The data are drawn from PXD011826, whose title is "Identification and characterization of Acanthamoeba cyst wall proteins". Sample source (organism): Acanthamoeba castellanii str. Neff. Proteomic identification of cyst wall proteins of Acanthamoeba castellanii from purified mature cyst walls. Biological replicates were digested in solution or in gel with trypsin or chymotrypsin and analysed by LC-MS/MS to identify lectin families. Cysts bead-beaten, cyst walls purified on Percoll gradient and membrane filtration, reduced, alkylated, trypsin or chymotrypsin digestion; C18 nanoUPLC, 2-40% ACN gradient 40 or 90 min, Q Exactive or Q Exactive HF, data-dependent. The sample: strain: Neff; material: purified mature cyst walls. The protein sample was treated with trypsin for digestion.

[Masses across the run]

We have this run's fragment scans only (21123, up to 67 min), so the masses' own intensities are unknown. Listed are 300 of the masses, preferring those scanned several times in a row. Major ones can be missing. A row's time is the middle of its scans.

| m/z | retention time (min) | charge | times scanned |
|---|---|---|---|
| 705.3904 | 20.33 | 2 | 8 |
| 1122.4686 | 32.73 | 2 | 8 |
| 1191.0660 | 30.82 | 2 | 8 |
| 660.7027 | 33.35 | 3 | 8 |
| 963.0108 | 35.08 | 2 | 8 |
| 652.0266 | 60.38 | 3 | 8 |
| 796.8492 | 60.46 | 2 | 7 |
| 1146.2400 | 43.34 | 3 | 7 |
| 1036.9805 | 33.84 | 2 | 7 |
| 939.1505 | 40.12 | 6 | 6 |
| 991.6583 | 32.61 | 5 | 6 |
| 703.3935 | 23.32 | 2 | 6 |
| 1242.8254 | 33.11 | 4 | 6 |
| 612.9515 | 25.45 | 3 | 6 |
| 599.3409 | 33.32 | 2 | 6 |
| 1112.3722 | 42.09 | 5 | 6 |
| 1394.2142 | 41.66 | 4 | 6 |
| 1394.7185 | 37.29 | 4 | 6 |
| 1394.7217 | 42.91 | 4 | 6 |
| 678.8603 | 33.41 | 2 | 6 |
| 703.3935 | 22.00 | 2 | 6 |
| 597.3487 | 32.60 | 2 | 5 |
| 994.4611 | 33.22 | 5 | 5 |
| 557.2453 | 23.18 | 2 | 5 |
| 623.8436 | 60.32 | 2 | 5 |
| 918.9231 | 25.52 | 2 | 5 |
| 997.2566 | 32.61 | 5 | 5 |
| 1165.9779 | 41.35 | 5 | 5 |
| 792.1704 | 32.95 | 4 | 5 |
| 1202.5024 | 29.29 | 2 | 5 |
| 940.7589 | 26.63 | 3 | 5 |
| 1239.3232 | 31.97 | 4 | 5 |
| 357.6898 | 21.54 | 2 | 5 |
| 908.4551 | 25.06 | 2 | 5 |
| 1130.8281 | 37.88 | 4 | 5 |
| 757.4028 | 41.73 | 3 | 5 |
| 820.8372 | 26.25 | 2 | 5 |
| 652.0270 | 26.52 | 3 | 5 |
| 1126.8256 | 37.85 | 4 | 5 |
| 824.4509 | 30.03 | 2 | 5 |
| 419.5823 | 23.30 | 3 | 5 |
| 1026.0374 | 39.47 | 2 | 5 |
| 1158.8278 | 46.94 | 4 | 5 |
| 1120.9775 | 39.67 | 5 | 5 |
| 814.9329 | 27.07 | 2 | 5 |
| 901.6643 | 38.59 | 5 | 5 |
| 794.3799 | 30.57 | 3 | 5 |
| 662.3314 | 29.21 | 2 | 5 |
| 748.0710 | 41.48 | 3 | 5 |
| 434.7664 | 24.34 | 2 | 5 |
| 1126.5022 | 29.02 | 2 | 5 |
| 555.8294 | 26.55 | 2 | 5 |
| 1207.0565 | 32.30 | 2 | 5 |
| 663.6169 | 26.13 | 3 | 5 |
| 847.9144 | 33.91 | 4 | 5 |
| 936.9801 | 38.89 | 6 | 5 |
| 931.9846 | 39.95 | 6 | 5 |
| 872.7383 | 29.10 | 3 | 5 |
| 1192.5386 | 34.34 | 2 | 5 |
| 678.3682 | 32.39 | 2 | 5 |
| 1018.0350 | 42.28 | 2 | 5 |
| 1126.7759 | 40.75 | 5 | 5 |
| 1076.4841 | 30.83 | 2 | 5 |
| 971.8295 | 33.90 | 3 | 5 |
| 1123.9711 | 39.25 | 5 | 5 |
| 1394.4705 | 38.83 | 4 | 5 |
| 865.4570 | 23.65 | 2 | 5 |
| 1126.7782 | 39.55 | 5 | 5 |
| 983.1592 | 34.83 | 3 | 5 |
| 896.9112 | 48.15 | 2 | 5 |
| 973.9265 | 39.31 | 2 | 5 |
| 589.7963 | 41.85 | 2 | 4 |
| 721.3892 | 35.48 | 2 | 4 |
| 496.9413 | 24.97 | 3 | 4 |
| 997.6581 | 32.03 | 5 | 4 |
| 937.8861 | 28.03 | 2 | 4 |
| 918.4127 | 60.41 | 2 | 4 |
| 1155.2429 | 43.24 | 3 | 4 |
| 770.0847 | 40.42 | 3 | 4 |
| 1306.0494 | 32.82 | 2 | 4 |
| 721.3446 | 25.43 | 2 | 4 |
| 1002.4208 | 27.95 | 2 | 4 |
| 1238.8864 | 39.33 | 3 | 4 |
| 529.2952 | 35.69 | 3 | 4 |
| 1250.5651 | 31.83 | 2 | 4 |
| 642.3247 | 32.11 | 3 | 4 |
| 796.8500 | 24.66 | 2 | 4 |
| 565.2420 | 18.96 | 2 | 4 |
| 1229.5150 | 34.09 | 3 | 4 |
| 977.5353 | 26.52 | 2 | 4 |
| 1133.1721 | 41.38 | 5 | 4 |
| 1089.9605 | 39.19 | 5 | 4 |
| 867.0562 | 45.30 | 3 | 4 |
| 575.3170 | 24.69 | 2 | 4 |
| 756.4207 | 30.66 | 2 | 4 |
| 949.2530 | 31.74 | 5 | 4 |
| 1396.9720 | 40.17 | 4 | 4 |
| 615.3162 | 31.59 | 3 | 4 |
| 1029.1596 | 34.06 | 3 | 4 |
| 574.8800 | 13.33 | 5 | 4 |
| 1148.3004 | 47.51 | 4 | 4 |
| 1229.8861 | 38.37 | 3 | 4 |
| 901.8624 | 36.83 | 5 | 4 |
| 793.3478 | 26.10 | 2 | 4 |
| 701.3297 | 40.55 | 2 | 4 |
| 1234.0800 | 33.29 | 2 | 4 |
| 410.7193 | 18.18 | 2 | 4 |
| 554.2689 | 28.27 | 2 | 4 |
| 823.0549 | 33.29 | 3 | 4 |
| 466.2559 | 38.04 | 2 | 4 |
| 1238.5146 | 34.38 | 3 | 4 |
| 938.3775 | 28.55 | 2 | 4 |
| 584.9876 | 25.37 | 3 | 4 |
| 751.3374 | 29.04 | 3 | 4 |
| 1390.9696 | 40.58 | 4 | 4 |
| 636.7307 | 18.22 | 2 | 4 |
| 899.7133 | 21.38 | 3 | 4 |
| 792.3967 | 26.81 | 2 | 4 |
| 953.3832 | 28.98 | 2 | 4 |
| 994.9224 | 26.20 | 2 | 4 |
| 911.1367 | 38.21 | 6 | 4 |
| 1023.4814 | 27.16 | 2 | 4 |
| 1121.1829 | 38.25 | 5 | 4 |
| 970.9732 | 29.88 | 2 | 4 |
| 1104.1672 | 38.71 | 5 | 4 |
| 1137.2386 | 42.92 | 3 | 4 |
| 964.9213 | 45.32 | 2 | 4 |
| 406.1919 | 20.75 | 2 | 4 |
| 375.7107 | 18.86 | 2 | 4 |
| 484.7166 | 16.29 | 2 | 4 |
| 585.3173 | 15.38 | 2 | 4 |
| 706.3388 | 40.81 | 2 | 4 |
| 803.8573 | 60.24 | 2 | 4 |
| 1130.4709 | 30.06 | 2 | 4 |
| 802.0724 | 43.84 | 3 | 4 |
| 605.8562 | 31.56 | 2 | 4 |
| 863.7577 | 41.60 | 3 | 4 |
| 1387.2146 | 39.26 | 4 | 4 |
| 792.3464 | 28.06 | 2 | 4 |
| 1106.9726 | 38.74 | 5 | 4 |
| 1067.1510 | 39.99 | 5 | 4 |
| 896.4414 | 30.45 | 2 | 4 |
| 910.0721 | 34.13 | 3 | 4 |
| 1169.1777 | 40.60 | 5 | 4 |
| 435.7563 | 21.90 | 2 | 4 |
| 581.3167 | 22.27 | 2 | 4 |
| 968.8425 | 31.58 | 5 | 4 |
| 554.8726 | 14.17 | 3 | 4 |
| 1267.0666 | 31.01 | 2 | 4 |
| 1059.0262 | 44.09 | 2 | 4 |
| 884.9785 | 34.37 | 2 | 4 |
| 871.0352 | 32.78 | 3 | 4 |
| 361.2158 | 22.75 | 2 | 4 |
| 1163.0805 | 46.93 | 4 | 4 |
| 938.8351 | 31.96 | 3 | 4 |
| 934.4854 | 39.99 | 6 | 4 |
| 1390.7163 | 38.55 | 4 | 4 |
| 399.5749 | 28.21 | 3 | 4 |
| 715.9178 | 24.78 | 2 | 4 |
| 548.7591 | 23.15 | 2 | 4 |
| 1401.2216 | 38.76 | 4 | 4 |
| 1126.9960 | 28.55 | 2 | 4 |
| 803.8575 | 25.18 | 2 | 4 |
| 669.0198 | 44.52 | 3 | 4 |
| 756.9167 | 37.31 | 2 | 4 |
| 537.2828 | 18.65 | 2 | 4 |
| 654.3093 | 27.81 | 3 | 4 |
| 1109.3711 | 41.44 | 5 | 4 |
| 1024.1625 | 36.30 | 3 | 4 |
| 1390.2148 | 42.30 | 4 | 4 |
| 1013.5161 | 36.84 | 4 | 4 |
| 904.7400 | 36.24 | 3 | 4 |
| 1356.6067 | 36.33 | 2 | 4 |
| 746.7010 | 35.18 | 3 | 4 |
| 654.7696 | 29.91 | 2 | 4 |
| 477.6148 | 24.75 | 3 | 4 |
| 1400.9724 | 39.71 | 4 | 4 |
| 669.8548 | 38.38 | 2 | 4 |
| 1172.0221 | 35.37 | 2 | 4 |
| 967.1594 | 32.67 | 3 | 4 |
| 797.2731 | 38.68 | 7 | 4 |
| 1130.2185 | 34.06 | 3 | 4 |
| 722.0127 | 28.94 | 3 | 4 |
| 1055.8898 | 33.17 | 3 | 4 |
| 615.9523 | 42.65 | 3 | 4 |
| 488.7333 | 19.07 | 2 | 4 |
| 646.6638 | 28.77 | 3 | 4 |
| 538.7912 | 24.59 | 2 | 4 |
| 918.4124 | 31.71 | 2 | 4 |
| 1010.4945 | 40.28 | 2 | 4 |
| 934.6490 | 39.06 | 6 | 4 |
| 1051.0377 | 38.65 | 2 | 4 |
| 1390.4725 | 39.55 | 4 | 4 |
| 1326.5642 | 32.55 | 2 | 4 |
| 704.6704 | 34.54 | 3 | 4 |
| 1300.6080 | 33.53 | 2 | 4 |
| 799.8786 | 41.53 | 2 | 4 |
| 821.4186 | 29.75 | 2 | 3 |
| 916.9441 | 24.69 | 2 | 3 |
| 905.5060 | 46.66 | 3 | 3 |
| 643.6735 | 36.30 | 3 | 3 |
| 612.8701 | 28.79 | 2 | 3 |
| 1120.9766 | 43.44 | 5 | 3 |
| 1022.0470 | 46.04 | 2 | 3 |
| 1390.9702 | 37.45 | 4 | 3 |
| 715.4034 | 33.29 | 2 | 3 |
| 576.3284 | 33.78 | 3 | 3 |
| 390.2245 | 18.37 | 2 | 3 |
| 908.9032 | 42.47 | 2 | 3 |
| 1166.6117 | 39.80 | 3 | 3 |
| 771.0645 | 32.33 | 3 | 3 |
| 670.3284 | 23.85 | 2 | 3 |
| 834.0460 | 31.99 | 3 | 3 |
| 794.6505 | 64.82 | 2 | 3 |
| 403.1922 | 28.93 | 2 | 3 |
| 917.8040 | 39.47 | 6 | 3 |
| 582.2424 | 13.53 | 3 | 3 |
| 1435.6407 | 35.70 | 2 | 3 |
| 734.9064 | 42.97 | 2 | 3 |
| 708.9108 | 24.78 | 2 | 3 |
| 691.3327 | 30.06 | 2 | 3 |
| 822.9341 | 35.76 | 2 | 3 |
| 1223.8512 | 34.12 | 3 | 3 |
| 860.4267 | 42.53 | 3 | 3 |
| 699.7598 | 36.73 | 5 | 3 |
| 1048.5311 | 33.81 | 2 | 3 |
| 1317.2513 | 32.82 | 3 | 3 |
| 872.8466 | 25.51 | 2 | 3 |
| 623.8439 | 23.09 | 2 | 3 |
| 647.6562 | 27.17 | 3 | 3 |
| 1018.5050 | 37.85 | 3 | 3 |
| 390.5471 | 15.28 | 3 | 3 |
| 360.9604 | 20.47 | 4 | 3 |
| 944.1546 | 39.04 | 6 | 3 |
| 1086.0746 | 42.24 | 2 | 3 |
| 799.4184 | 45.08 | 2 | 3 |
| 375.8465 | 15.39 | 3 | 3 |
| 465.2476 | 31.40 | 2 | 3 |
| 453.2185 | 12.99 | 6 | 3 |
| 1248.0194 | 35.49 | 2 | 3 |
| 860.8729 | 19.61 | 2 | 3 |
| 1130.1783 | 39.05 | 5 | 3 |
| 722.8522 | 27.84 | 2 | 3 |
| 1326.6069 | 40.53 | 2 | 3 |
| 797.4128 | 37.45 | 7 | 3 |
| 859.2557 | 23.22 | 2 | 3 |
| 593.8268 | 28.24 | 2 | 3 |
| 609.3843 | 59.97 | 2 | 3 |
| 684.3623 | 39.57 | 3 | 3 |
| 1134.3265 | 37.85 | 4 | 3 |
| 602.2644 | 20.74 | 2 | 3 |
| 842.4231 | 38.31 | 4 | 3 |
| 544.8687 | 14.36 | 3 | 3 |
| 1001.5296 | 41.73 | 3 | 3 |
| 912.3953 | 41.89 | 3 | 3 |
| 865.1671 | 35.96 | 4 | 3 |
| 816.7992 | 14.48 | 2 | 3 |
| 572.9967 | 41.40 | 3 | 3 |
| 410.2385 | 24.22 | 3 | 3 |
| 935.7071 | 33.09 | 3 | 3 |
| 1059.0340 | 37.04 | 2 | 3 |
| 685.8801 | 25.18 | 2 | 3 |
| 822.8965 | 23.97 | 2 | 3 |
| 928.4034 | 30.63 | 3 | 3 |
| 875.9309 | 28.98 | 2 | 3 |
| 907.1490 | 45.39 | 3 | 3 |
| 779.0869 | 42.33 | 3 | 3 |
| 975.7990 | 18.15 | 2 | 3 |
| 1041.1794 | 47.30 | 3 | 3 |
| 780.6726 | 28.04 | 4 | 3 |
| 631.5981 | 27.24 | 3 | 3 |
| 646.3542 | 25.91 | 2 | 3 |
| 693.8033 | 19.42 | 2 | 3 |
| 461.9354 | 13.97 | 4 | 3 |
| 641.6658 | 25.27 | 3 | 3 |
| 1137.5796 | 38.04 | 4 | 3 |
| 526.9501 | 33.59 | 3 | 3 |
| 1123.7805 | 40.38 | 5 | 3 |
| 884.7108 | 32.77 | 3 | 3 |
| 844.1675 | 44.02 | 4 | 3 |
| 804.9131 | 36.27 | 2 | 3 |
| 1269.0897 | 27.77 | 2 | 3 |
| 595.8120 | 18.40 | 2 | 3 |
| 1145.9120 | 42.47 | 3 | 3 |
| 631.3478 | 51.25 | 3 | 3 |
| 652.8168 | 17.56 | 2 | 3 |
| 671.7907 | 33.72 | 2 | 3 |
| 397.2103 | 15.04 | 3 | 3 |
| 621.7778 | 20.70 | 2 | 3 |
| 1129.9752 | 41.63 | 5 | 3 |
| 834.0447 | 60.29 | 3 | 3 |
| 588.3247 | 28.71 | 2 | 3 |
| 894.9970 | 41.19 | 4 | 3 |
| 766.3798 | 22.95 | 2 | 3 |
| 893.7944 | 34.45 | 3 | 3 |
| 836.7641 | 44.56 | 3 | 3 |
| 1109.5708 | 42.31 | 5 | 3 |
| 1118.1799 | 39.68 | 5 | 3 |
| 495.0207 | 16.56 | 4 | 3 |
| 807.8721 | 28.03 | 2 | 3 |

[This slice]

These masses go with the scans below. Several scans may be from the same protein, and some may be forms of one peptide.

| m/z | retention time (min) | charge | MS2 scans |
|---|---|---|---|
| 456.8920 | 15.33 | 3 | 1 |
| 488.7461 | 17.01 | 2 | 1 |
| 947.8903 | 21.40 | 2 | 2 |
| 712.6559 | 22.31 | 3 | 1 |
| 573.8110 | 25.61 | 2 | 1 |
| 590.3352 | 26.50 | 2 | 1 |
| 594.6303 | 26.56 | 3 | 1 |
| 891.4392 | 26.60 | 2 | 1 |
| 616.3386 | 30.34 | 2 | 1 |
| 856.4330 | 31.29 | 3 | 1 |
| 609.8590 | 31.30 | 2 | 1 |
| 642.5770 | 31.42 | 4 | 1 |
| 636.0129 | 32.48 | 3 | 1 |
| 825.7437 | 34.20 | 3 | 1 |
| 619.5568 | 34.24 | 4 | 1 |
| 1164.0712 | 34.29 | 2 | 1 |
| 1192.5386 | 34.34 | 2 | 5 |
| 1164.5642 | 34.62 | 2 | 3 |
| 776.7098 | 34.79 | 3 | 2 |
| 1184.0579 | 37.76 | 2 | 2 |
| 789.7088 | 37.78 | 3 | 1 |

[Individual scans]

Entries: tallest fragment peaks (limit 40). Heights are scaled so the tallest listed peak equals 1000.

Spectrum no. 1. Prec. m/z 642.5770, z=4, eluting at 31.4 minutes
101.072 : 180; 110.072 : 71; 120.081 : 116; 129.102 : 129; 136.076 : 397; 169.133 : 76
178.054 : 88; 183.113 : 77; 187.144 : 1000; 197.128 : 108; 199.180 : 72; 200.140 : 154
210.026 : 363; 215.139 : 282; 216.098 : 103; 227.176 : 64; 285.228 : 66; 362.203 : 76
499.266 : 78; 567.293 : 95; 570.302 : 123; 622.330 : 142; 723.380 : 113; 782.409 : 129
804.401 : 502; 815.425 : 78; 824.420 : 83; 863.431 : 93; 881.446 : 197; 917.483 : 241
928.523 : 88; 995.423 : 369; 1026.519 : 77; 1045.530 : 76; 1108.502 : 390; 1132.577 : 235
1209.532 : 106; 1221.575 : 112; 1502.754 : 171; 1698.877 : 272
Assigned peaks:
- 101.072: immonium Q
- 110.072: immonium H
- 129.102: y1-H2O
- 136.076: immonium Y
- 187.144: a2
- 197.128: b2-H2O
- 199.180: int II-CO
- 215.139: b2
- 216.098: int SQ
- 227.176: int II
- 362.203: y4
- 499.266: y5
- 570.302: y6
- 804.401: y8
- 917.483: y9
- 1026.519: b20-NH3^2+
- 1045.530: y10
- 1132.577: y11
- 1209.532: b12
Top candidate: TLAENAGHNATEIISQLYAAHTGGK - fairly high, 90%

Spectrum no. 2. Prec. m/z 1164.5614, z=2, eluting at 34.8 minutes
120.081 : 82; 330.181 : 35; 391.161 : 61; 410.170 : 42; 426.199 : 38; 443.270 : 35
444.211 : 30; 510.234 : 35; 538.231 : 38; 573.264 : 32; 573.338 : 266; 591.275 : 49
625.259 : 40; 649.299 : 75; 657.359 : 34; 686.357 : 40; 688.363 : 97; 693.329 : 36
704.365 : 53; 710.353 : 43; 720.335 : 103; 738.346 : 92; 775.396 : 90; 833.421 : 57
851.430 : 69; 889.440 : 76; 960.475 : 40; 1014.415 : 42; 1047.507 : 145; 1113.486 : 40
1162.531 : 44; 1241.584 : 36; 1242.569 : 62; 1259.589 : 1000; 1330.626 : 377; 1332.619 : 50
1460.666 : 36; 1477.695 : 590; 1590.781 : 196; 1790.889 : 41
Assigned peaks:
- 120.081: immonium F
- 391.161: int FDGA
- 410.170: b3
- 510.234: a5
- 538.231: b5
- 573.338: y6
- 625.259: b6
- 688.363: y7
- 710.353: a7
- 720.335: b7-H2O
- 738.346: b7
- 775.396: y8
- 833.421: b8-H2O
- 851.430: b8
- 889.440: y9
- 960.475: y10
- 1047.507: y11
- 1162.531: y12
- 1241.584: y13-H2O
- 1242.569: y13-NH3
- 1259.589: y13
- 1330.626: y14
- 1460.666: y15-NH3
- 1477.695: y15
- 1590.781: y16
- 1790.889: y18
Top candidate: FFDGASLIFAPDSANSN(deam)GQAAVK - high, 99%

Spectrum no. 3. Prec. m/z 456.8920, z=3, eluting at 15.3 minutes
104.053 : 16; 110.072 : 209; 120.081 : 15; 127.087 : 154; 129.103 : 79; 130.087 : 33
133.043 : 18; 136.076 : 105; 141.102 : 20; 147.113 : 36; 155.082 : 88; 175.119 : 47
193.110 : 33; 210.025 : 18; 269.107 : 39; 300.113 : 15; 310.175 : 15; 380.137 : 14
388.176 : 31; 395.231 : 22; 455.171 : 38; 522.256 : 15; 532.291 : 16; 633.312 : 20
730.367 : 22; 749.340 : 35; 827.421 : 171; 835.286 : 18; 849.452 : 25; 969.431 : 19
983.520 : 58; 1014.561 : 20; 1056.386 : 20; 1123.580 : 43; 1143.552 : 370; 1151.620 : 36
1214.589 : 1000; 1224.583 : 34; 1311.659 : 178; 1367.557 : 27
Assigned peaks:
- 127.087: a2
- 133.043: immonium C(cam)
- 155.082: b2
- 175.119: y1
- 388.176: int AC(cam)R
- 633.312: y6
- 730.367: y7
- 827.421: y8
- 983.520: y9
- 1143.552: y10
- 1214.589: y11
Top candidate: GPAC(cam)RPPGGC(cam)LAR - high, 99%

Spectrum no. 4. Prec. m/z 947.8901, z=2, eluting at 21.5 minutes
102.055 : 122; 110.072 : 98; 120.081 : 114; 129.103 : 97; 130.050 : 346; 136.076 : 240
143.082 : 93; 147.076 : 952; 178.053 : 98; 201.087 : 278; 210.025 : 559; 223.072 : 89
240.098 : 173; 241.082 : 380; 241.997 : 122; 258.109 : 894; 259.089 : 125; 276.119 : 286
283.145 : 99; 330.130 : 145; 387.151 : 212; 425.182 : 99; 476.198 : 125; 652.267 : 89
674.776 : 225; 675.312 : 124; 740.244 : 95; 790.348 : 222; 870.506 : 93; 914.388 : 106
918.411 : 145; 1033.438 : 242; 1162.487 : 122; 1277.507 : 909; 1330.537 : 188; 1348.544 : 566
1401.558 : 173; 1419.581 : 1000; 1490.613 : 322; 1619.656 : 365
Assigned peaks:
- 102.055: immonium E
- 110.072: immonium H
- 120.081: immonium F
- 130.050: y1-NH3
- 136.076: immonium Y
- 143.082: int AA
- 147.076: y1
- 201.087: int AE
- 258.109: y2-H2O
- 259.089: y2-NH3
- 276.119: y2
- 283.145: a2
- 330.130: int AEE
- 387.151: y3-H2O
- 425.182: b3
- 476.198: y4
- 674.776: b11^2+
- 790.348: b6
- 918.411: b7
- 1033.438: b8
- 1162.487: b9
- 1277.507: b10
- 1330.537: b11-H2O
- 1348.544: b11
- 1419.581: b12
- 1490.613: b13
- 1619.656: b14
Top candidate: YFNIHDQDEDAAAEEQ - high, 99%

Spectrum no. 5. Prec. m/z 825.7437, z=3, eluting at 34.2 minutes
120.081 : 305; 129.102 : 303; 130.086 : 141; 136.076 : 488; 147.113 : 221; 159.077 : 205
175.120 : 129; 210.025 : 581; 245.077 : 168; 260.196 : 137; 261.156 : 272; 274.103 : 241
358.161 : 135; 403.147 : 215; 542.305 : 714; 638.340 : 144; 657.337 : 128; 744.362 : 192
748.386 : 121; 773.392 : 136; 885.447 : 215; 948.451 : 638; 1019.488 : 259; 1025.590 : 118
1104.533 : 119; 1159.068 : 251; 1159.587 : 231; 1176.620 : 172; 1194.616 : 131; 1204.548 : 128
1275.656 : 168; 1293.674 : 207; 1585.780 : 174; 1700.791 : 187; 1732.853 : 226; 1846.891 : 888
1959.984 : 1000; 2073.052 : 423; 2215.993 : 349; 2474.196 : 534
Assigned peaks:
- 120.081: immonium F
- 129.102: y1-H2O
- 130.086: y1-NH3
- 147.113: y1
- 159.077: b2
- 245.077: int DE
- 260.196: y2
- 274.103: b3
- 358.161: int DEL
- 403.147: b4
- 748.386: y6
- 885.447: y7
- 1159.068: y19^2+
- 1585.780: y13
- 1732.853: y14
- 1846.891: y15
- 1959.984: y16
- 2073.052: y17
- 2215.993: b19
Top candidate: SADELLNFAKDEEKHMEEVIK - high, 99%

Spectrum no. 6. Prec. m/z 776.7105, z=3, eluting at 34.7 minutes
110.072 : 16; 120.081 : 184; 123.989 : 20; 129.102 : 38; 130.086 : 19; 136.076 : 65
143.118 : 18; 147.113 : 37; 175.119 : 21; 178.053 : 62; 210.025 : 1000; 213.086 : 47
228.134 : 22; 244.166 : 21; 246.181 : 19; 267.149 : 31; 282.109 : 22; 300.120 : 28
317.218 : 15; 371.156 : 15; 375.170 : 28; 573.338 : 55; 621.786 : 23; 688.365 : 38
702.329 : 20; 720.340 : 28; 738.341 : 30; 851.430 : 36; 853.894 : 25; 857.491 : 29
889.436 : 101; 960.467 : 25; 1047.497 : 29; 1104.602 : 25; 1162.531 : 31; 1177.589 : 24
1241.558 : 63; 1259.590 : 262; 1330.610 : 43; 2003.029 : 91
Same neutral mass as scan 2, in a different charge state and at about the same time. Shared peaks include that scan's y6, y7, y9, y10, y11, y12, y13 and y14.
Assigned peaks:
- 120.081: immonium F
- 129.102: y1-H2O
- 130.086: y1-NH3
- 147.113: y1
- 246.181: y2
- 267.149: a2
- 282.109: int PDS-H2O
- 300.120: int PDS
- 317.218: y3
- 371.156: int APDS
- 573.338: y6
- 621.786: y13-NH3^2+
- 688.365: y7
- 720.340: b7-H2O
- 738.341: b7
- 851.430: b8
- 889.436: y9
- 960.467: y10
- 1047.497: y11
- 1162.531: y12
- 1241.558: y13-H2O
- 1259.590: y13
- 1330.610: y14
Top candidate: FFDGASLIFAPDSANSN(deam)GQAAVK - high, 98%

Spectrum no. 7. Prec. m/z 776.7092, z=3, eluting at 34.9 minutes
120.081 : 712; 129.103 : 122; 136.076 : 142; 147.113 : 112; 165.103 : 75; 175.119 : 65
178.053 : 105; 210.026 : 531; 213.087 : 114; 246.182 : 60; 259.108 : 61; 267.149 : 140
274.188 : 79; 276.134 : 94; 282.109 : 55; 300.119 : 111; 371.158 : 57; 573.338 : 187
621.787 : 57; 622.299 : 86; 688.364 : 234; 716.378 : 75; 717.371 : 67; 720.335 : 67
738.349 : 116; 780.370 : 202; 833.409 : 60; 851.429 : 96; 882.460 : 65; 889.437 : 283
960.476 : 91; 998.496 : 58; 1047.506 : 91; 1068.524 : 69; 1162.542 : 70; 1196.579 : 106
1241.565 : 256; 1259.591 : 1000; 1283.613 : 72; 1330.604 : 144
Same neutral mass as scan 2, in a different charge state and at about the same time. Recurring here: scan 2's b8, y6, y7, y9, y10, y11, y12 and y13.
Assigned peaks:
- 120.081: immonium F
- 129.103: y1-H2O
- 147.113: y1
- 213.087: int PD
- 246.182: y2
- 267.149: a2
- 282.109: int PDS-H2O
- 300.119: int PDS
- 371.158: int APDS
- 573.338: y6
- 621.787: y13-NH3^2+
- 688.364: y7
- 720.335: b7-H2O
- 738.349: b7
- 833.409: b8-H2O
- 851.429: b8
- 889.437: y9
- 960.476: y10
- 998.496: b9
- 1047.506: y11
- 1162.542: y12
- 1241.565: y13-H2O
- 1259.591: y13
Top candidate: FFDGASLIFAPDSANSN(deam)GQAAVK - high, 98%

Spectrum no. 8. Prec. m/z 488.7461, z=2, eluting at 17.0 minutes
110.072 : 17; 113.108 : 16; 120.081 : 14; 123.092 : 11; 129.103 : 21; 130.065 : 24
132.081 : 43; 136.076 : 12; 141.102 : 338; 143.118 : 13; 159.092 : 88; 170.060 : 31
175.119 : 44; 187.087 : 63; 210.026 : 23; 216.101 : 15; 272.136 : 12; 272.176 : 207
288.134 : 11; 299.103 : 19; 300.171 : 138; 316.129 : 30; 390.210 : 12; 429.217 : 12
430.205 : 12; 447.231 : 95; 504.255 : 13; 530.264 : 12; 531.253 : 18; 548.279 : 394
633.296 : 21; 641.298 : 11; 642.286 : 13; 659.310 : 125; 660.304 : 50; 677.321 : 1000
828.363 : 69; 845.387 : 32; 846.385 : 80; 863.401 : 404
Assigned peaks:
- 159.092: immonium W
- 175.119: y1
- 272.136: y2-NH3
- 272.176: a2
- 288.134: int WE-CO
- 300.171: b2
- 316.129: int WE
- 390.210: y3
- 429.217: b3
- 430.205: y4-NH3
- 447.231: y4
- 530.264: b4
- 531.253: y5-NH3
- 548.279: y5
- 659.310: y6-H2O
- 677.321: y6
- 845.387: y7-H2O
- 863.401: y7
Top candidate: IWETGTNR - high, 99%

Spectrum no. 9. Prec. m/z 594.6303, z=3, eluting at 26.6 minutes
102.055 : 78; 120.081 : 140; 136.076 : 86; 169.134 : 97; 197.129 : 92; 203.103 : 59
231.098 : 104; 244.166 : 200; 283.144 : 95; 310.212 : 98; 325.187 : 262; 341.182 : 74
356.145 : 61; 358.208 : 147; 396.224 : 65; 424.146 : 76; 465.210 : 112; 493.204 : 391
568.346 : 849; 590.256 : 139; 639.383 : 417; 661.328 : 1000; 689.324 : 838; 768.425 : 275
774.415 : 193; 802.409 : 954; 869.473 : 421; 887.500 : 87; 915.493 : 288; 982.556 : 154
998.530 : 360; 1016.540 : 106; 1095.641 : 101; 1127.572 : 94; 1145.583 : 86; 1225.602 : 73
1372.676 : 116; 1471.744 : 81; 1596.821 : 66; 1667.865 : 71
Assigned peaks:
- 102.055: immonium E
- 120.081: immonium F
- 136.076: immonium Y
- 283.144: a2
- 1225.602: y11
- 1372.676: y12
- 1471.744: y13
Top candidate: FYVFNDEGKITYGTK - low, 60%

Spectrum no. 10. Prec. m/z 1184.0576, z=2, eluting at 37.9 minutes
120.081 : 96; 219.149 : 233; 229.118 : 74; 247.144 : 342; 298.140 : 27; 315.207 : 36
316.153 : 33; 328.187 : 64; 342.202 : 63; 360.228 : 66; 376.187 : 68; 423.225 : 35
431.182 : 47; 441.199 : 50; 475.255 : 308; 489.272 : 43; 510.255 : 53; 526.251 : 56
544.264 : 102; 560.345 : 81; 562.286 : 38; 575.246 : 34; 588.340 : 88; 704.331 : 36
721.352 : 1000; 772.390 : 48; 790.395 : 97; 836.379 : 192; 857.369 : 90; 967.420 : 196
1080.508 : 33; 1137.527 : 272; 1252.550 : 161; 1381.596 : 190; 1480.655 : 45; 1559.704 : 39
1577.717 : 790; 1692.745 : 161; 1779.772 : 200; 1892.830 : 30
Assigned peaks:
- 120.081: immonium F
- 219.149: a2
- 229.118: int LD
- 247.144: b2
- 298.140: int DLS-H2O
- 316.153: int DLS
- 328.187: int VLD
- 342.202: int LDL
- 360.228: b3
- 423.225: y3
- 441.199: int DPVE
- 475.255: b4
- 510.255: y4
- 560.345: a5
- 575.246: int PNSFE
- 588.340: b5
- 704.331: y6-NH3
- 721.352: y6
- 772.390: b7-H2O
- 790.395: b7
- 836.379: y7
- 967.420: y8
- 1080.508: y9
- 1137.527: y10
- 1252.550: y11
- 1381.596: y12
- 1480.655: y13
- 1559.704: y14-H2O
- 1577.717: y14
- 1692.745: y15
- 1779.772: y16
Top candidate: FVLDLSDPVEDGIMDPNSFEK - high, 99%

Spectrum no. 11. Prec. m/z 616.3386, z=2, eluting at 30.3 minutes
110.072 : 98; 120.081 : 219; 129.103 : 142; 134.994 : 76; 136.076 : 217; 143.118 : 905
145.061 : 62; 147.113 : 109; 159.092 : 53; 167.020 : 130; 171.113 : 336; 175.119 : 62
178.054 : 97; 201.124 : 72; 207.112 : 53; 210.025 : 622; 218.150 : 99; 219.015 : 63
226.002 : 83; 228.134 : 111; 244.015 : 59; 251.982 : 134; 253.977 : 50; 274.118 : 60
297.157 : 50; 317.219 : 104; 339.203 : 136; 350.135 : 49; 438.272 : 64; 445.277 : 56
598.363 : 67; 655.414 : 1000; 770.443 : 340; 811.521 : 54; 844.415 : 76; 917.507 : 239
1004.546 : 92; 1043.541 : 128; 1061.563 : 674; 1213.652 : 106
Assigned peaks:
- 120.081: immonium F
- 129.103: y1-H2O
- 143.118: a2
- 145.061: int GS
- 147.113: y1
- 171.113: b2
- 201.124: y2-NH3
- 218.150: y2
- 228.134: b3
- 297.157: b4-H2O
- 317.219: y3
- 339.203: int PLQ
- 350.135: int SFD
- 438.272: int PLQV
- 445.277: y4
- 655.414: y6
- 770.443: y7
- 917.507: y8
- 1004.546: y9
- 1061.563: y10
Top candidate: GIGSFDPLQVAK - high, 99%

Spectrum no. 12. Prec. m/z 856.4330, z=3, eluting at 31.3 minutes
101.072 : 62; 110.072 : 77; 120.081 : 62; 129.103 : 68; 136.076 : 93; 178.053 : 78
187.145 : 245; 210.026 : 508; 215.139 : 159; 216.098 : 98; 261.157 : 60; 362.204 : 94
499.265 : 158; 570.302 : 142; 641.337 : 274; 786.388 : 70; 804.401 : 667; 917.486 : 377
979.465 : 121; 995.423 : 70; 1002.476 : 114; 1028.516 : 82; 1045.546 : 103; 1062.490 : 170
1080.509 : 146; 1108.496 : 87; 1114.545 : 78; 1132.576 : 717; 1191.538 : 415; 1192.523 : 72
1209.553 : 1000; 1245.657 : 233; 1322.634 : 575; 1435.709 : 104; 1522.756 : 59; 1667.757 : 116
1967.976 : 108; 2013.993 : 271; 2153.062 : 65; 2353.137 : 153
Same neutral mass as scan 1, in a different charge state and at about the same time. Shared peaks include scan 1's b12, y4, y5, y6, y8, y9, y10 and y11.
Assigned peaks:
- 101.072: immonium Q
- 110.072: immonium H
- 129.103: y1-H2O
- 136.076: immonium Y
- 187.145: a2
- 215.139: b2
- 216.098: int SQ
- 261.157: y3
- 362.204: y4
- 499.265: y5
- 570.302: y6
- 641.337: y7
- 786.388: y8-H2O
- 804.401: y8
- 917.486: y9
- 979.465: b10
- 1028.516: y10-NH3
- 1045.546: y10
- 1062.490: b11-H2O
- 1080.509: b11
- 1132.576: y11
- 1191.538: b12-H2O
- 1192.523: b12-NH3
- 1209.553: b12
- 1245.657: y12
- 1322.634: b13
- 1435.709: b14
- 1522.756: b15
- 1967.976: y19
- 2153.062: y21
- 2353.137: y23
Top candidate: TLAENAGHNATEIISQLYAAHTGGK - high, 99%

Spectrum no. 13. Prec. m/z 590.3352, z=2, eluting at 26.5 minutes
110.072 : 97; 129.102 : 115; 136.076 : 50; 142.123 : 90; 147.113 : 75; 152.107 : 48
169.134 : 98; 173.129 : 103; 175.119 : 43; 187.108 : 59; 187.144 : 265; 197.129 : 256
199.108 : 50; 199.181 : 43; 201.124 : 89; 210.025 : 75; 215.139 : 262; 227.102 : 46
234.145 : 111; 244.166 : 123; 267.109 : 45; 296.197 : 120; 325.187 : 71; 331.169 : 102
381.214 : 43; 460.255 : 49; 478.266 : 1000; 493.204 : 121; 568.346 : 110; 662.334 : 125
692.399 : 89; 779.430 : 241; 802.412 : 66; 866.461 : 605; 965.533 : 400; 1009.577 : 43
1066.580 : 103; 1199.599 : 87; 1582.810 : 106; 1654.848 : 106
Assigned peaks:
- 129.102: y1-H2O
- 147.113: y1
- 173.129: int TV-CO
- 187.108: int VS
- 187.144: a2
- 197.129: b2-H2O
- 201.124: int TV
- 215.139: b2
- 234.145: y2
- 296.197: b3-H2O
- 381.214: y3
- 460.255: y4-H2O
- 478.266: y4
- 692.399: y6
- 779.430: y7
- 866.461: y8
- 965.533: y9
- 1066.580: y10
Top candidate: LTVSSTIPFSK - high, 99%

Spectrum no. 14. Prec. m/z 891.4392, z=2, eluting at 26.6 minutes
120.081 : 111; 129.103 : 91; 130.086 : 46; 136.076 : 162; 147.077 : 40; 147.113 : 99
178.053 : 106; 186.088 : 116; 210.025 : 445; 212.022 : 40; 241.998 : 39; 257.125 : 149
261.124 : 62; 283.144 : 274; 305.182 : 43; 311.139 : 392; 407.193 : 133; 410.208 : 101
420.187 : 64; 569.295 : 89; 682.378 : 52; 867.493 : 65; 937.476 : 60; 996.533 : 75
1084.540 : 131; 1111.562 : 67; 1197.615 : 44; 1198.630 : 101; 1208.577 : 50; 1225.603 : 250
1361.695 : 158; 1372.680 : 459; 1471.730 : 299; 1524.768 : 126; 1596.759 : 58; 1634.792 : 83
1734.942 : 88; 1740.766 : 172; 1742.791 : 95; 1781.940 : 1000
Assigned peaks:
- 120.081: immonium F
- 129.103: y1-H2O
- 130.086: y1-NH3
- 136.076: immonium Y
- 147.113: y1
- 283.144: a2
- 305.182: y3
- 311.139: b2
- 410.208: b3
- 569.295: y5
- 682.378: y6
- 867.493: y8
- 996.533: y9
- 1111.562: y10
- 1208.577: y11-NH3
- 1225.603: y11
- 1372.680: y12
- 1471.730: y13
- 1634.792: y14
Top candidate: FYVFNDEGKITYGTK - high, 99%
Looks chimeric with: NAAYYIFYERDQVK [z=2] - b2 186.088, b3 257.125, b4 420.187, y7 937.476, y8 1084.540

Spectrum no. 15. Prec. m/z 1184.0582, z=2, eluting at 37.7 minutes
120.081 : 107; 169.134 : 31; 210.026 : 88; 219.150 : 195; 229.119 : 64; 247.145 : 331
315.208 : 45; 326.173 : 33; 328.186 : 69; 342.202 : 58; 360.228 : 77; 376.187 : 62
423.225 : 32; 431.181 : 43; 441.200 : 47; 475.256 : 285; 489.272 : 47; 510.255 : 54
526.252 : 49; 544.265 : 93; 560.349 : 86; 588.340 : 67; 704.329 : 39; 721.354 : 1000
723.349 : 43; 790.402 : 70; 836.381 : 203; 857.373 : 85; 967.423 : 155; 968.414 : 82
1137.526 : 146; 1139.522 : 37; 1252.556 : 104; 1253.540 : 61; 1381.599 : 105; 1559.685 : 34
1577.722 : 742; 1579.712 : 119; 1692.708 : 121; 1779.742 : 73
The same precursor as scan 10 and at about the same time. The peaks in common include scan 10's y4, y6, y7, y8, y10, y11, y12 and y14.
Assigned peaks:
- 120.081: immonium F
- 219.150: a2
- 229.119: int LD
- 247.145: b2
- 326.173: int PVE
- 328.186: int VLD
- 342.202: int LDL
- 360.228: b3
- 423.225: y3
- 431.181: int DLSD
- 441.200: int DPVE
- 475.256: b4
- 510.255: y4
- 560.349: a5
- 588.340: b5
- 704.329: y6-NH3
- 721.354: y6
- 790.402: b7
- 836.381: y7
- 967.423: y8
- 1137.526: y10
- 1252.556: y11
- 1381.599: y12
- 1577.722: y14
Top candidate: FVLDLSDPVEDGIMDPNSFEK - high, 99%

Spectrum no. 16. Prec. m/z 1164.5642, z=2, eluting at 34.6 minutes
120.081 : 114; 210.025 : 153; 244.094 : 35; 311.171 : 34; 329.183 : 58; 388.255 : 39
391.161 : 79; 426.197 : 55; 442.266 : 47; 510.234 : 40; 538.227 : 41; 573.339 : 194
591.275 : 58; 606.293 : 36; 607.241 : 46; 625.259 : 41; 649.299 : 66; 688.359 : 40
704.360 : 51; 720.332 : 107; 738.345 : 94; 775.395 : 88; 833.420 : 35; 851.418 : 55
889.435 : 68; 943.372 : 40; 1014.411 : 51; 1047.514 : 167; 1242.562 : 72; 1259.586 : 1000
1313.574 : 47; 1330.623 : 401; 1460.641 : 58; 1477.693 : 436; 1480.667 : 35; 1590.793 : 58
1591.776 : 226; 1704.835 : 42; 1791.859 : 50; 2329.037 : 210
Same neutral mass as scan 6, in a different charge state and at about the same time. Recurring here: that scan's b7, b8, y6, y7, y9, y11, y13 and y14.
Assigned peaks:
- 120.081: immonium F
- 244.094: int DGA
- 329.183: int GASL
- 388.255: y4
- 391.161: int FDGA
- 510.234: a5
- 538.227: b5
- 573.339: y6
- 607.241: b6-H2O
- 625.259: b6
- 688.359: y7
- 720.332: b7-H2O
- 738.345: b7
- 775.395: y8
- 833.420: b8-H2O
- 851.418: b8
- 889.435: y9
- 1047.514: y11
- 1242.562: y13-NH3
- 1259.586: y13
- 1313.574: y14-NH3
- 1330.623: y14
- 1460.641: y15-NH3
- 1477.693: y15
- 1590.793: y16
Top candidate: FFDGASLIFAPDSANSN(deam)GQAAVK - high, 99%

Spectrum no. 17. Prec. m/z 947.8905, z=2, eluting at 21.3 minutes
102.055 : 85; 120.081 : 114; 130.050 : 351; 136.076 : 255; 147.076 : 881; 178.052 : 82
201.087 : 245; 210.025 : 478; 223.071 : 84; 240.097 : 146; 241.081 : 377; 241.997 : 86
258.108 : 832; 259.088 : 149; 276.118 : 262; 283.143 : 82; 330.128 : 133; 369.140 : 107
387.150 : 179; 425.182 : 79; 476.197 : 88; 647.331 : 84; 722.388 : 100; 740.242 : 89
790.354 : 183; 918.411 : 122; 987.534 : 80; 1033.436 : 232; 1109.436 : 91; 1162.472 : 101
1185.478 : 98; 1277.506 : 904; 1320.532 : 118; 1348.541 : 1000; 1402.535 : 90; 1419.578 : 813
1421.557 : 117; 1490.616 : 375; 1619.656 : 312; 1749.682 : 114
Same precursor as scan 4 and at about the same time. The peaks in common include that scan's b10, b11, b12, b13, b14, y1, y2 and y4.
Assigned peaks:
- 102.055: immonium E
- 120.081: immonium F
- 130.050: y1-NH3
- 136.076: immonium Y
- 147.076: y1
- 201.087: int AE
- 258.108: y2-H2O
- 276.118: y2
- 283.143: a2
- 330.128: int AEE
- 387.150: y3-H2O
- 425.182: b3
- 476.197: y4
- 790.354: b6
- 918.411: b7
- 1033.436: b8
- 1162.472: b9
- 1277.506: b10
- 1348.541: b11
- 1419.578: b12
- 1490.616: b13
- 1619.656: b14
Top candidate: YFNIHDQDEDAAAEEQ - high, 99%

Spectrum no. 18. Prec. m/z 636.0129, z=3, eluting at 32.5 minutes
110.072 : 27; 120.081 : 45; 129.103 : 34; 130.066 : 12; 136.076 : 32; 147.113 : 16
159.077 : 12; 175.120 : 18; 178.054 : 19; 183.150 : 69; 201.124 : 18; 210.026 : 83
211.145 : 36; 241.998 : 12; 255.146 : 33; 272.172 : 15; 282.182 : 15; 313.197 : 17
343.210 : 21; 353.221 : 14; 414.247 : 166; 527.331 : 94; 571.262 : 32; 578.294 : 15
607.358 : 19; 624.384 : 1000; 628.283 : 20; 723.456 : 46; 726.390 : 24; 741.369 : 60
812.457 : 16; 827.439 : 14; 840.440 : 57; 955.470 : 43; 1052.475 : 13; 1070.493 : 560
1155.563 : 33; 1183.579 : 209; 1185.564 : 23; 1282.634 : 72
Assigned peaks:
- 159.077: int AS
- 175.120: y1
- 183.150: int PL-CO
- 201.124: int VT
- 211.145: int PL
- 255.146: y2-NH3
- 272.172: y2
- 282.182: int PLA
- 343.210: y3
- 353.221: int PLAA
- 414.247: y4
- 527.331: y5
- 607.358: y6-NH3
- 624.384: y6
Top candidate: AEDLVTSLTPPASPLAAPR - fairly high, 90%

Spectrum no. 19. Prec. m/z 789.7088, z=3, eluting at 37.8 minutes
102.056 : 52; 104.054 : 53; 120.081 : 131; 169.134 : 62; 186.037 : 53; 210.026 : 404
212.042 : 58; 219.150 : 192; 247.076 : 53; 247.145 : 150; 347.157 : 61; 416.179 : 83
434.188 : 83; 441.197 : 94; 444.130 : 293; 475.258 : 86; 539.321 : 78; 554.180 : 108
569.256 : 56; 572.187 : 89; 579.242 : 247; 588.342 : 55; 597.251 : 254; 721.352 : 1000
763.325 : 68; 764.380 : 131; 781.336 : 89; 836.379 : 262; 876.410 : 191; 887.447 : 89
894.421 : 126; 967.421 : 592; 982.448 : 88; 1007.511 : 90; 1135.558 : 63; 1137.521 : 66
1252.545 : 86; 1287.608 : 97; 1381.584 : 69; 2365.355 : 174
The same neutral mass as scan 15, in a different charge state and at about the same time. Shared peaks include that scan's b4, b5, y6, y7, y8, y10, y11 and y12.
Assigned peaks:
- 102.056: immonium E
- 104.054: immonium M
- 120.081: immonium F
- 219.150: a2
- 247.076: int MD
- 247.145: b2
- 441.197: int DPVE
- 475.258: b4
- 569.256: y10^2+
- 588.342: b5
- 721.352: y6
- 836.379: y7
- 887.447: b8
- 967.421: y8
- 1137.521: y10
- 1252.545: y11
- 1287.608: b12
- 1381.584: y12
Top candidate: FVLDLSDPVEDGIMDPNSFEK - high, 99%

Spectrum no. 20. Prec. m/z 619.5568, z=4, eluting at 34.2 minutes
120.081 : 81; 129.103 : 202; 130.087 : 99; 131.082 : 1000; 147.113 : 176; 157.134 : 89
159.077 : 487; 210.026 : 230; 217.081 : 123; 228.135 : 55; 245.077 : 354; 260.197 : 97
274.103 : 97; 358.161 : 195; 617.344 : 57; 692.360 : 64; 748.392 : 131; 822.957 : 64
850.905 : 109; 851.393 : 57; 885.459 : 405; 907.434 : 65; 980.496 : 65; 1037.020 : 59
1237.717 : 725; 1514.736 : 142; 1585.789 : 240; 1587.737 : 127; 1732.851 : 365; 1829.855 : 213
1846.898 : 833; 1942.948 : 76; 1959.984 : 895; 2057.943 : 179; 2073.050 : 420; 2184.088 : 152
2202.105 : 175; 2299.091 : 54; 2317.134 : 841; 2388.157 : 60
The same neutral mass as scan 5, at another charge and at about the same time. Shared peaks include that scan's y2, y6, y7, y13, y14, y15, y16 and y17.
Assigned peaks:
- 120.081: immonium F
- 129.103: y1-H2O
- 130.087: y1-NH3
- 131.082: a2
- 147.113: y1
- 159.077: b2
- 217.081: int DE-CO
- 228.135: int LN
- 245.077: int DE
- 260.197: y2
- 274.103: b3
- 358.161: int DEL
- 617.344: y5
- 748.392: y6
- 885.459: y7
- 980.496: y16^2+
- 1514.736: y12
- 1585.789: y13
- 1732.851: y14
- 1829.855: y15-NH3
- 1846.898: y15
- 1942.948: y16-NH3
- 1959.984: y16
- 2073.050: y17
- 2184.088: y18-H2O
- 2202.105: y18
- 2317.134: y19
- 2388.157: y20
Top candidate: SADELLNFAKDEEKHMEEVIK - high, 99%

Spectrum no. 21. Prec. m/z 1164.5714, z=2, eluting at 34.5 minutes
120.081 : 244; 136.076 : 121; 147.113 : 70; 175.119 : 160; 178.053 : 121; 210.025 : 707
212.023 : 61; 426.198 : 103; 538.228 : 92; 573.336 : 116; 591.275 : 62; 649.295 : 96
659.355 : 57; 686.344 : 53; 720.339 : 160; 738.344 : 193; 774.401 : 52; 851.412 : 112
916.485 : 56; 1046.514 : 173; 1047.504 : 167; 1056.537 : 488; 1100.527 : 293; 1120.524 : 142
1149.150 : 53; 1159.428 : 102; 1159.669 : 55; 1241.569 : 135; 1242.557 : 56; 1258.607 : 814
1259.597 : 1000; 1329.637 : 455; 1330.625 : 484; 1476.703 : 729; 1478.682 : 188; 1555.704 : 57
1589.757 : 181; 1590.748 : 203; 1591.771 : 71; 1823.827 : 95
Assigned peaks:
- 120.081: immonium F
- 147.113: y1
- 538.228: b5
- 573.336: y6
- 720.339: b7-H2O
- 738.344: b7
- 774.401: y8
- 1046.514: y11
- 1241.569: y13-NH3
- 1258.607: y13
- 1329.637: y14
- 1476.703: y15
Top candidate: FFDGASLIFAPDSANSNGQAAVK picked at isotope +1 - fairly high, 90%

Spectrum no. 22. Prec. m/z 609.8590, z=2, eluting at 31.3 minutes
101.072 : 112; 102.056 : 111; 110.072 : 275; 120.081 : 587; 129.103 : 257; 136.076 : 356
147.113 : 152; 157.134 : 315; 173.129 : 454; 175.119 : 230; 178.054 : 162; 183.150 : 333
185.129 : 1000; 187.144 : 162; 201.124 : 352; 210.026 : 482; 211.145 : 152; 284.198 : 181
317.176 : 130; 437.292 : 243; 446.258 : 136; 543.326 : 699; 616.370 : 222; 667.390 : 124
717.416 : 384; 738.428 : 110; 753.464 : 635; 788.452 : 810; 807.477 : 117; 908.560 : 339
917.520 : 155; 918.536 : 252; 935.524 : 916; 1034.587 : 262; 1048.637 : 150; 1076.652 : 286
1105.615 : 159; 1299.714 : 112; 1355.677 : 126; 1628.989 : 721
Assigned peaks:
- 120.081: immonium F
- 129.103: y1-H2O
- 147.113: y1
- 157.134: a2
- 185.129: b2
- 201.124: y2-NH3
- 284.198: b3
- 446.258: y4
- 616.370: y6
- 717.416: y7
- 788.452: y8
- 917.520: y9-H2O
- 935.524: y9
- 1034.587: y10
- 1105.615: y11
Top candidate: IAVFATGIDLAK - high, 99%

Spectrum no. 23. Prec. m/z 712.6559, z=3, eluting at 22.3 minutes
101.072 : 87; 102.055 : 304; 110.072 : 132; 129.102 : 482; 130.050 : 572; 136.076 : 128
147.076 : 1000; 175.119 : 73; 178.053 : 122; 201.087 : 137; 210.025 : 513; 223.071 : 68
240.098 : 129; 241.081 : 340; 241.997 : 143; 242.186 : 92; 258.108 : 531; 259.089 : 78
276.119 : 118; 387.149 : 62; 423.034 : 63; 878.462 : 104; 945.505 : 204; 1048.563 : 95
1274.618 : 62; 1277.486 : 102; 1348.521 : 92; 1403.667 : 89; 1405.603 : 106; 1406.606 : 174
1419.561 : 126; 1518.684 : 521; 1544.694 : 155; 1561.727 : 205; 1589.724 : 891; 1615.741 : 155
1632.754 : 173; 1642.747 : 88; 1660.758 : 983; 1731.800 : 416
Relative to scan 17, the neutral mass is about 241.18 Da heavier. Recurring here: that scan's y1 and y2. Moved by the same mass: scan 17's b8 to 1274.618 (b10 here), b9 to 1403.667 (b11 here), b10 to 1518.684 (b12 here), b11 to 1589.724 (b13 here), b12 to 1660.758 (b14 here).
Assigned peaks:
- 101.072: immonium Q
- 102.055: immonium E
- 110.072: immonium H
- 130.050: y1-NH3
- 136.076: immonium Y
- 147.076: y1
- 201.087: int AE
- 242.186: b2
- 258.108: y2-H2O
- 259.089: y2-NH3
- 276.119: y2
- 387.149: y3-H2O
- 1274.618: b10
- 1403.667: b11
- 1518.684: b12
- 1561.727: a13
- 1589.724: b13
- 1642.747: b14-H2O
- 1660.758: b14
- 1731.800: b15
Top candidate: LKYFNIHDQDEDAAAEEQ - high, 98%

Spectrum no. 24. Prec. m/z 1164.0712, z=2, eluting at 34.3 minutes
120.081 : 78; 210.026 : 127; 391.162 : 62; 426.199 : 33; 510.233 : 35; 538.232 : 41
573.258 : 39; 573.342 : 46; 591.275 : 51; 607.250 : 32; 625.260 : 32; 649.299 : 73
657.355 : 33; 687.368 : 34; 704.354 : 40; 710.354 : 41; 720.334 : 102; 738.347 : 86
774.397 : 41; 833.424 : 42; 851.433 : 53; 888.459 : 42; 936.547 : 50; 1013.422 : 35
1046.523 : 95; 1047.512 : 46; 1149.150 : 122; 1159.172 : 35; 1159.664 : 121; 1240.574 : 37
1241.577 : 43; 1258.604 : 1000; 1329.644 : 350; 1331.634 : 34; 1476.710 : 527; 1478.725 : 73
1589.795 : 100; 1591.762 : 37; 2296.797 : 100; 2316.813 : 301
Compared with scan 7, the neutral mass is about 0.98 Da lighter. Shared peaks include that scan's b7, b8 and y6. Moved by the same mass: that scan's y9 to 888.459, y11 to 1046.523, y13 to 1258.604.
Assigned peaks:
- 120.081: immonium F
- 391.162: int FDGA
- 510.233: a5
- 538.232: b5
- 573.342: y6
- 607.250: b6-H2O
- 625.260: b6
- 710.354: a7
- 720.334: b7-H2O
- 738.347: b7
- 833.424: b8-H2O
- 851.433: b8
- 888.459: y9
- 1046.523: y11
- 1241.577: y13-NH3
- 1258.604: y13
- 1329.644: y14
- 1476.710: y15
- 1589.795: y16
Top candidate: FFDGASLIFAPDSANSNGQAAVK - high, 99%

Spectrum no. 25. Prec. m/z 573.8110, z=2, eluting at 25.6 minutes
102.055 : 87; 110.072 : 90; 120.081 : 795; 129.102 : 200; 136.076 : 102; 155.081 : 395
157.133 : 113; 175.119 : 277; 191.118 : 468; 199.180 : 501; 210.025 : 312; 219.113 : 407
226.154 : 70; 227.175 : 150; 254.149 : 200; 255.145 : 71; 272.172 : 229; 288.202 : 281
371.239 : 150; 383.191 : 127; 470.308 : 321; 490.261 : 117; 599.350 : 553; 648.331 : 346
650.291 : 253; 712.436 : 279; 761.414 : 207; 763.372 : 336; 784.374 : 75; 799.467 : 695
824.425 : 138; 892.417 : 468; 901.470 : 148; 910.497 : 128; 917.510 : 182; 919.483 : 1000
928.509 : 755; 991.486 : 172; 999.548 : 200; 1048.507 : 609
Assigned peaks:
- 102.055: immonium E
- 120.081: immonium F
- 175.119: y1
- 191.118: a2
- 219.113: b2
- 255.145: y2-NH3
- 272.172: y2
- 371.239: y3
- 470.308: y4
- 599.350: y5
- 712.436: y6
- 799.467: y7
- 910.497: y8-H2O
- 928.509: y8
- 999.548: y9
Top candidate: FAESLEVVPR - high, 99%
Looks chimeric with: LIGTISASDLR [z=2] - b2 227.175, y2 288.202, y4 490.261, y6 648.331, y7 761.414, y9 919.483

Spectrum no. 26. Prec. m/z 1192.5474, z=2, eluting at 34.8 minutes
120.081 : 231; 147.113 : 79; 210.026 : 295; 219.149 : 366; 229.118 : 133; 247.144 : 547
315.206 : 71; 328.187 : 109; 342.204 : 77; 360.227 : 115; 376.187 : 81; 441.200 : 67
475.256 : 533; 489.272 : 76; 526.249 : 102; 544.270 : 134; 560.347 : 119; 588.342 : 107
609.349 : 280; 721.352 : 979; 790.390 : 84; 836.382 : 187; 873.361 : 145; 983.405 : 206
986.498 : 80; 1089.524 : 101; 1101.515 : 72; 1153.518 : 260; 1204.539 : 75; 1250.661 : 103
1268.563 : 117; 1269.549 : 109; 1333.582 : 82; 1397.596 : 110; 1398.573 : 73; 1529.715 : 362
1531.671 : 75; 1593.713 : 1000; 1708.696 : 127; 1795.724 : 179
Assigned peaks:
- 120.081: immonium F
- 147.113: y1
- 219.149: a2
- 229.118: int LD
- 247.144: b2
- 328.187: int VLD
- 342.204: int LDL
- 360.227: b3
- 441.200: int DPVE
- 475.256: b4
- 560.347: a5
- 588.342: b5
- 721.352: y6
- 790.390: b7
- 836.382: y7
- 983.405: y8
- 1089.524: y10-CH4SO
- 1153.518: y10
- 1268.563: y11
- 1397.596: y12
- 1529.715: b14-H2O
- 1593.713: y14
Top candidate: FVLDLSDPVEDGIM(ox)DPNSFEK picked at isotope +1 - fairly high, 90%

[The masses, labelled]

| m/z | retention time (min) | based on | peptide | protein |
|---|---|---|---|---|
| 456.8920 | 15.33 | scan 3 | GPAC(cam)RPPGGC(cam)LAR | Zinc finger protein (L8HHX8) |
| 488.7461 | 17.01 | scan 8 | IWETGTNR | Uncharacterized protein (L8HAX9) |
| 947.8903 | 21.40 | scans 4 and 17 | YFNIHDQDEDAAAEEQ | Large ribosomal subunit protein eL22 (L8HF78) |
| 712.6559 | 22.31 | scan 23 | LKYFNIHDQDEDAAAEEQ | Large ribosomal subunit protein eL22 (L8HF78) |
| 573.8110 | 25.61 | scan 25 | FAESLEVVPR | CCT-theta (L8GUN4) |
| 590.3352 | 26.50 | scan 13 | LTVSSTIPFSK | Large ribosomal subunit protein eL22 (L8HF78) |
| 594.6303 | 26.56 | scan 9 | FYVFNDEGKITYGTK (uncertain) | Uncharacterized protein (L8HAX9), if the peptide is right |
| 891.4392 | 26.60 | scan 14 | FYVFNDEGKITYGTK | Uncharacterized protein (L8HAX9) |
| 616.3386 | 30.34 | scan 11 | GIGSFDPLQVAK | Zinc finger protein (L8HHX8) |
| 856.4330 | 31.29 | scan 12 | TLAENAGHNATEIISQLYAAHTGGK | CCT-theta (L8GUN4) |
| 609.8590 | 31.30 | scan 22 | IAVFATGIDLAK | CCT-theta (L8GUN4) |
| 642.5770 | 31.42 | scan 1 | TLAENAGHNATEIISQLYAAHTGGK | CCT-theta (L8GUN4) |
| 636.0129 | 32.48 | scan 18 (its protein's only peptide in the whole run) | AEDLVTSLTPPASPLAAPR | Uncharacterized protein (L8H7U9) (rests on one peptide) |
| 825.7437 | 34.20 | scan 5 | SADELLNFAKDEEKHMEEVIK | CCT-theta (L8GUN4) |
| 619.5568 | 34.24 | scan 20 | SADELLNFAKDEEKHMEEVIK | CCT-theta (L8GUN4) |
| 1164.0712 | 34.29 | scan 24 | FFDGASLIFAPDSANSNGQAAVK | Uncharacterized protein (L8HAX9) |
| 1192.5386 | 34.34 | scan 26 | FVLDLSDPVEDGIM(ox)DPNSFEK picked at isotope +1 | Large ribosomal subunit protein eL22 (L8HF78) |
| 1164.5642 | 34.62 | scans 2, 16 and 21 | FFDGASLIFAPDSANSN(deam)GQAAVK | Uncharacterized protein (L8HAX9) |
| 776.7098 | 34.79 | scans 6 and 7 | FFDGASLIFAPDSANSN(deam)GQAAVK | Uncharacterized protein (L8HAX9) |
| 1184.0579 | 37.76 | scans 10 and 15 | FVLDLSDPVEDGIMDPNSFEK | Large ribosomal subunit protein eL22 (L8HF78) |
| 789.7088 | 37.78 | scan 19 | FVLDLSDPVEDGIMDPNSFEK | Large ribosomal subunit protein eL22 (L8HF78) |

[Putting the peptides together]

- Scans 1, 5, 12, 20, 22 and 25: 4 peptides of CCT-theta (ACA1_090030, L8GUN4). These scans cover residues 235-246, 257-277 and 437-471 of its 538 residues.
- Scans 2, 6, 7, 8, 14, 16, 21 and 24: 3 peptides of Uncharacterized protein (ACA1_253470, L8HAX9). These scans cover residues 44-51, 125-139 and 188-210 of its 259 residues. Scan 9 may belong here too.
- Scans 3 and 11: 2 peptides of Zinc finger protein (ACA1_174790, L8HHX8). These scans cover residues 80-91 and 389-401 of its 498 residues.
- Scans 4, 10, 13, 15, 17, 19, 23 and 26: 4 peptides of Large ribosomal subunit protein eL22 (ACA1_361020, L8HF78). These scans cover residues 107-127, 155-165 and 197-214 of its 214 residues.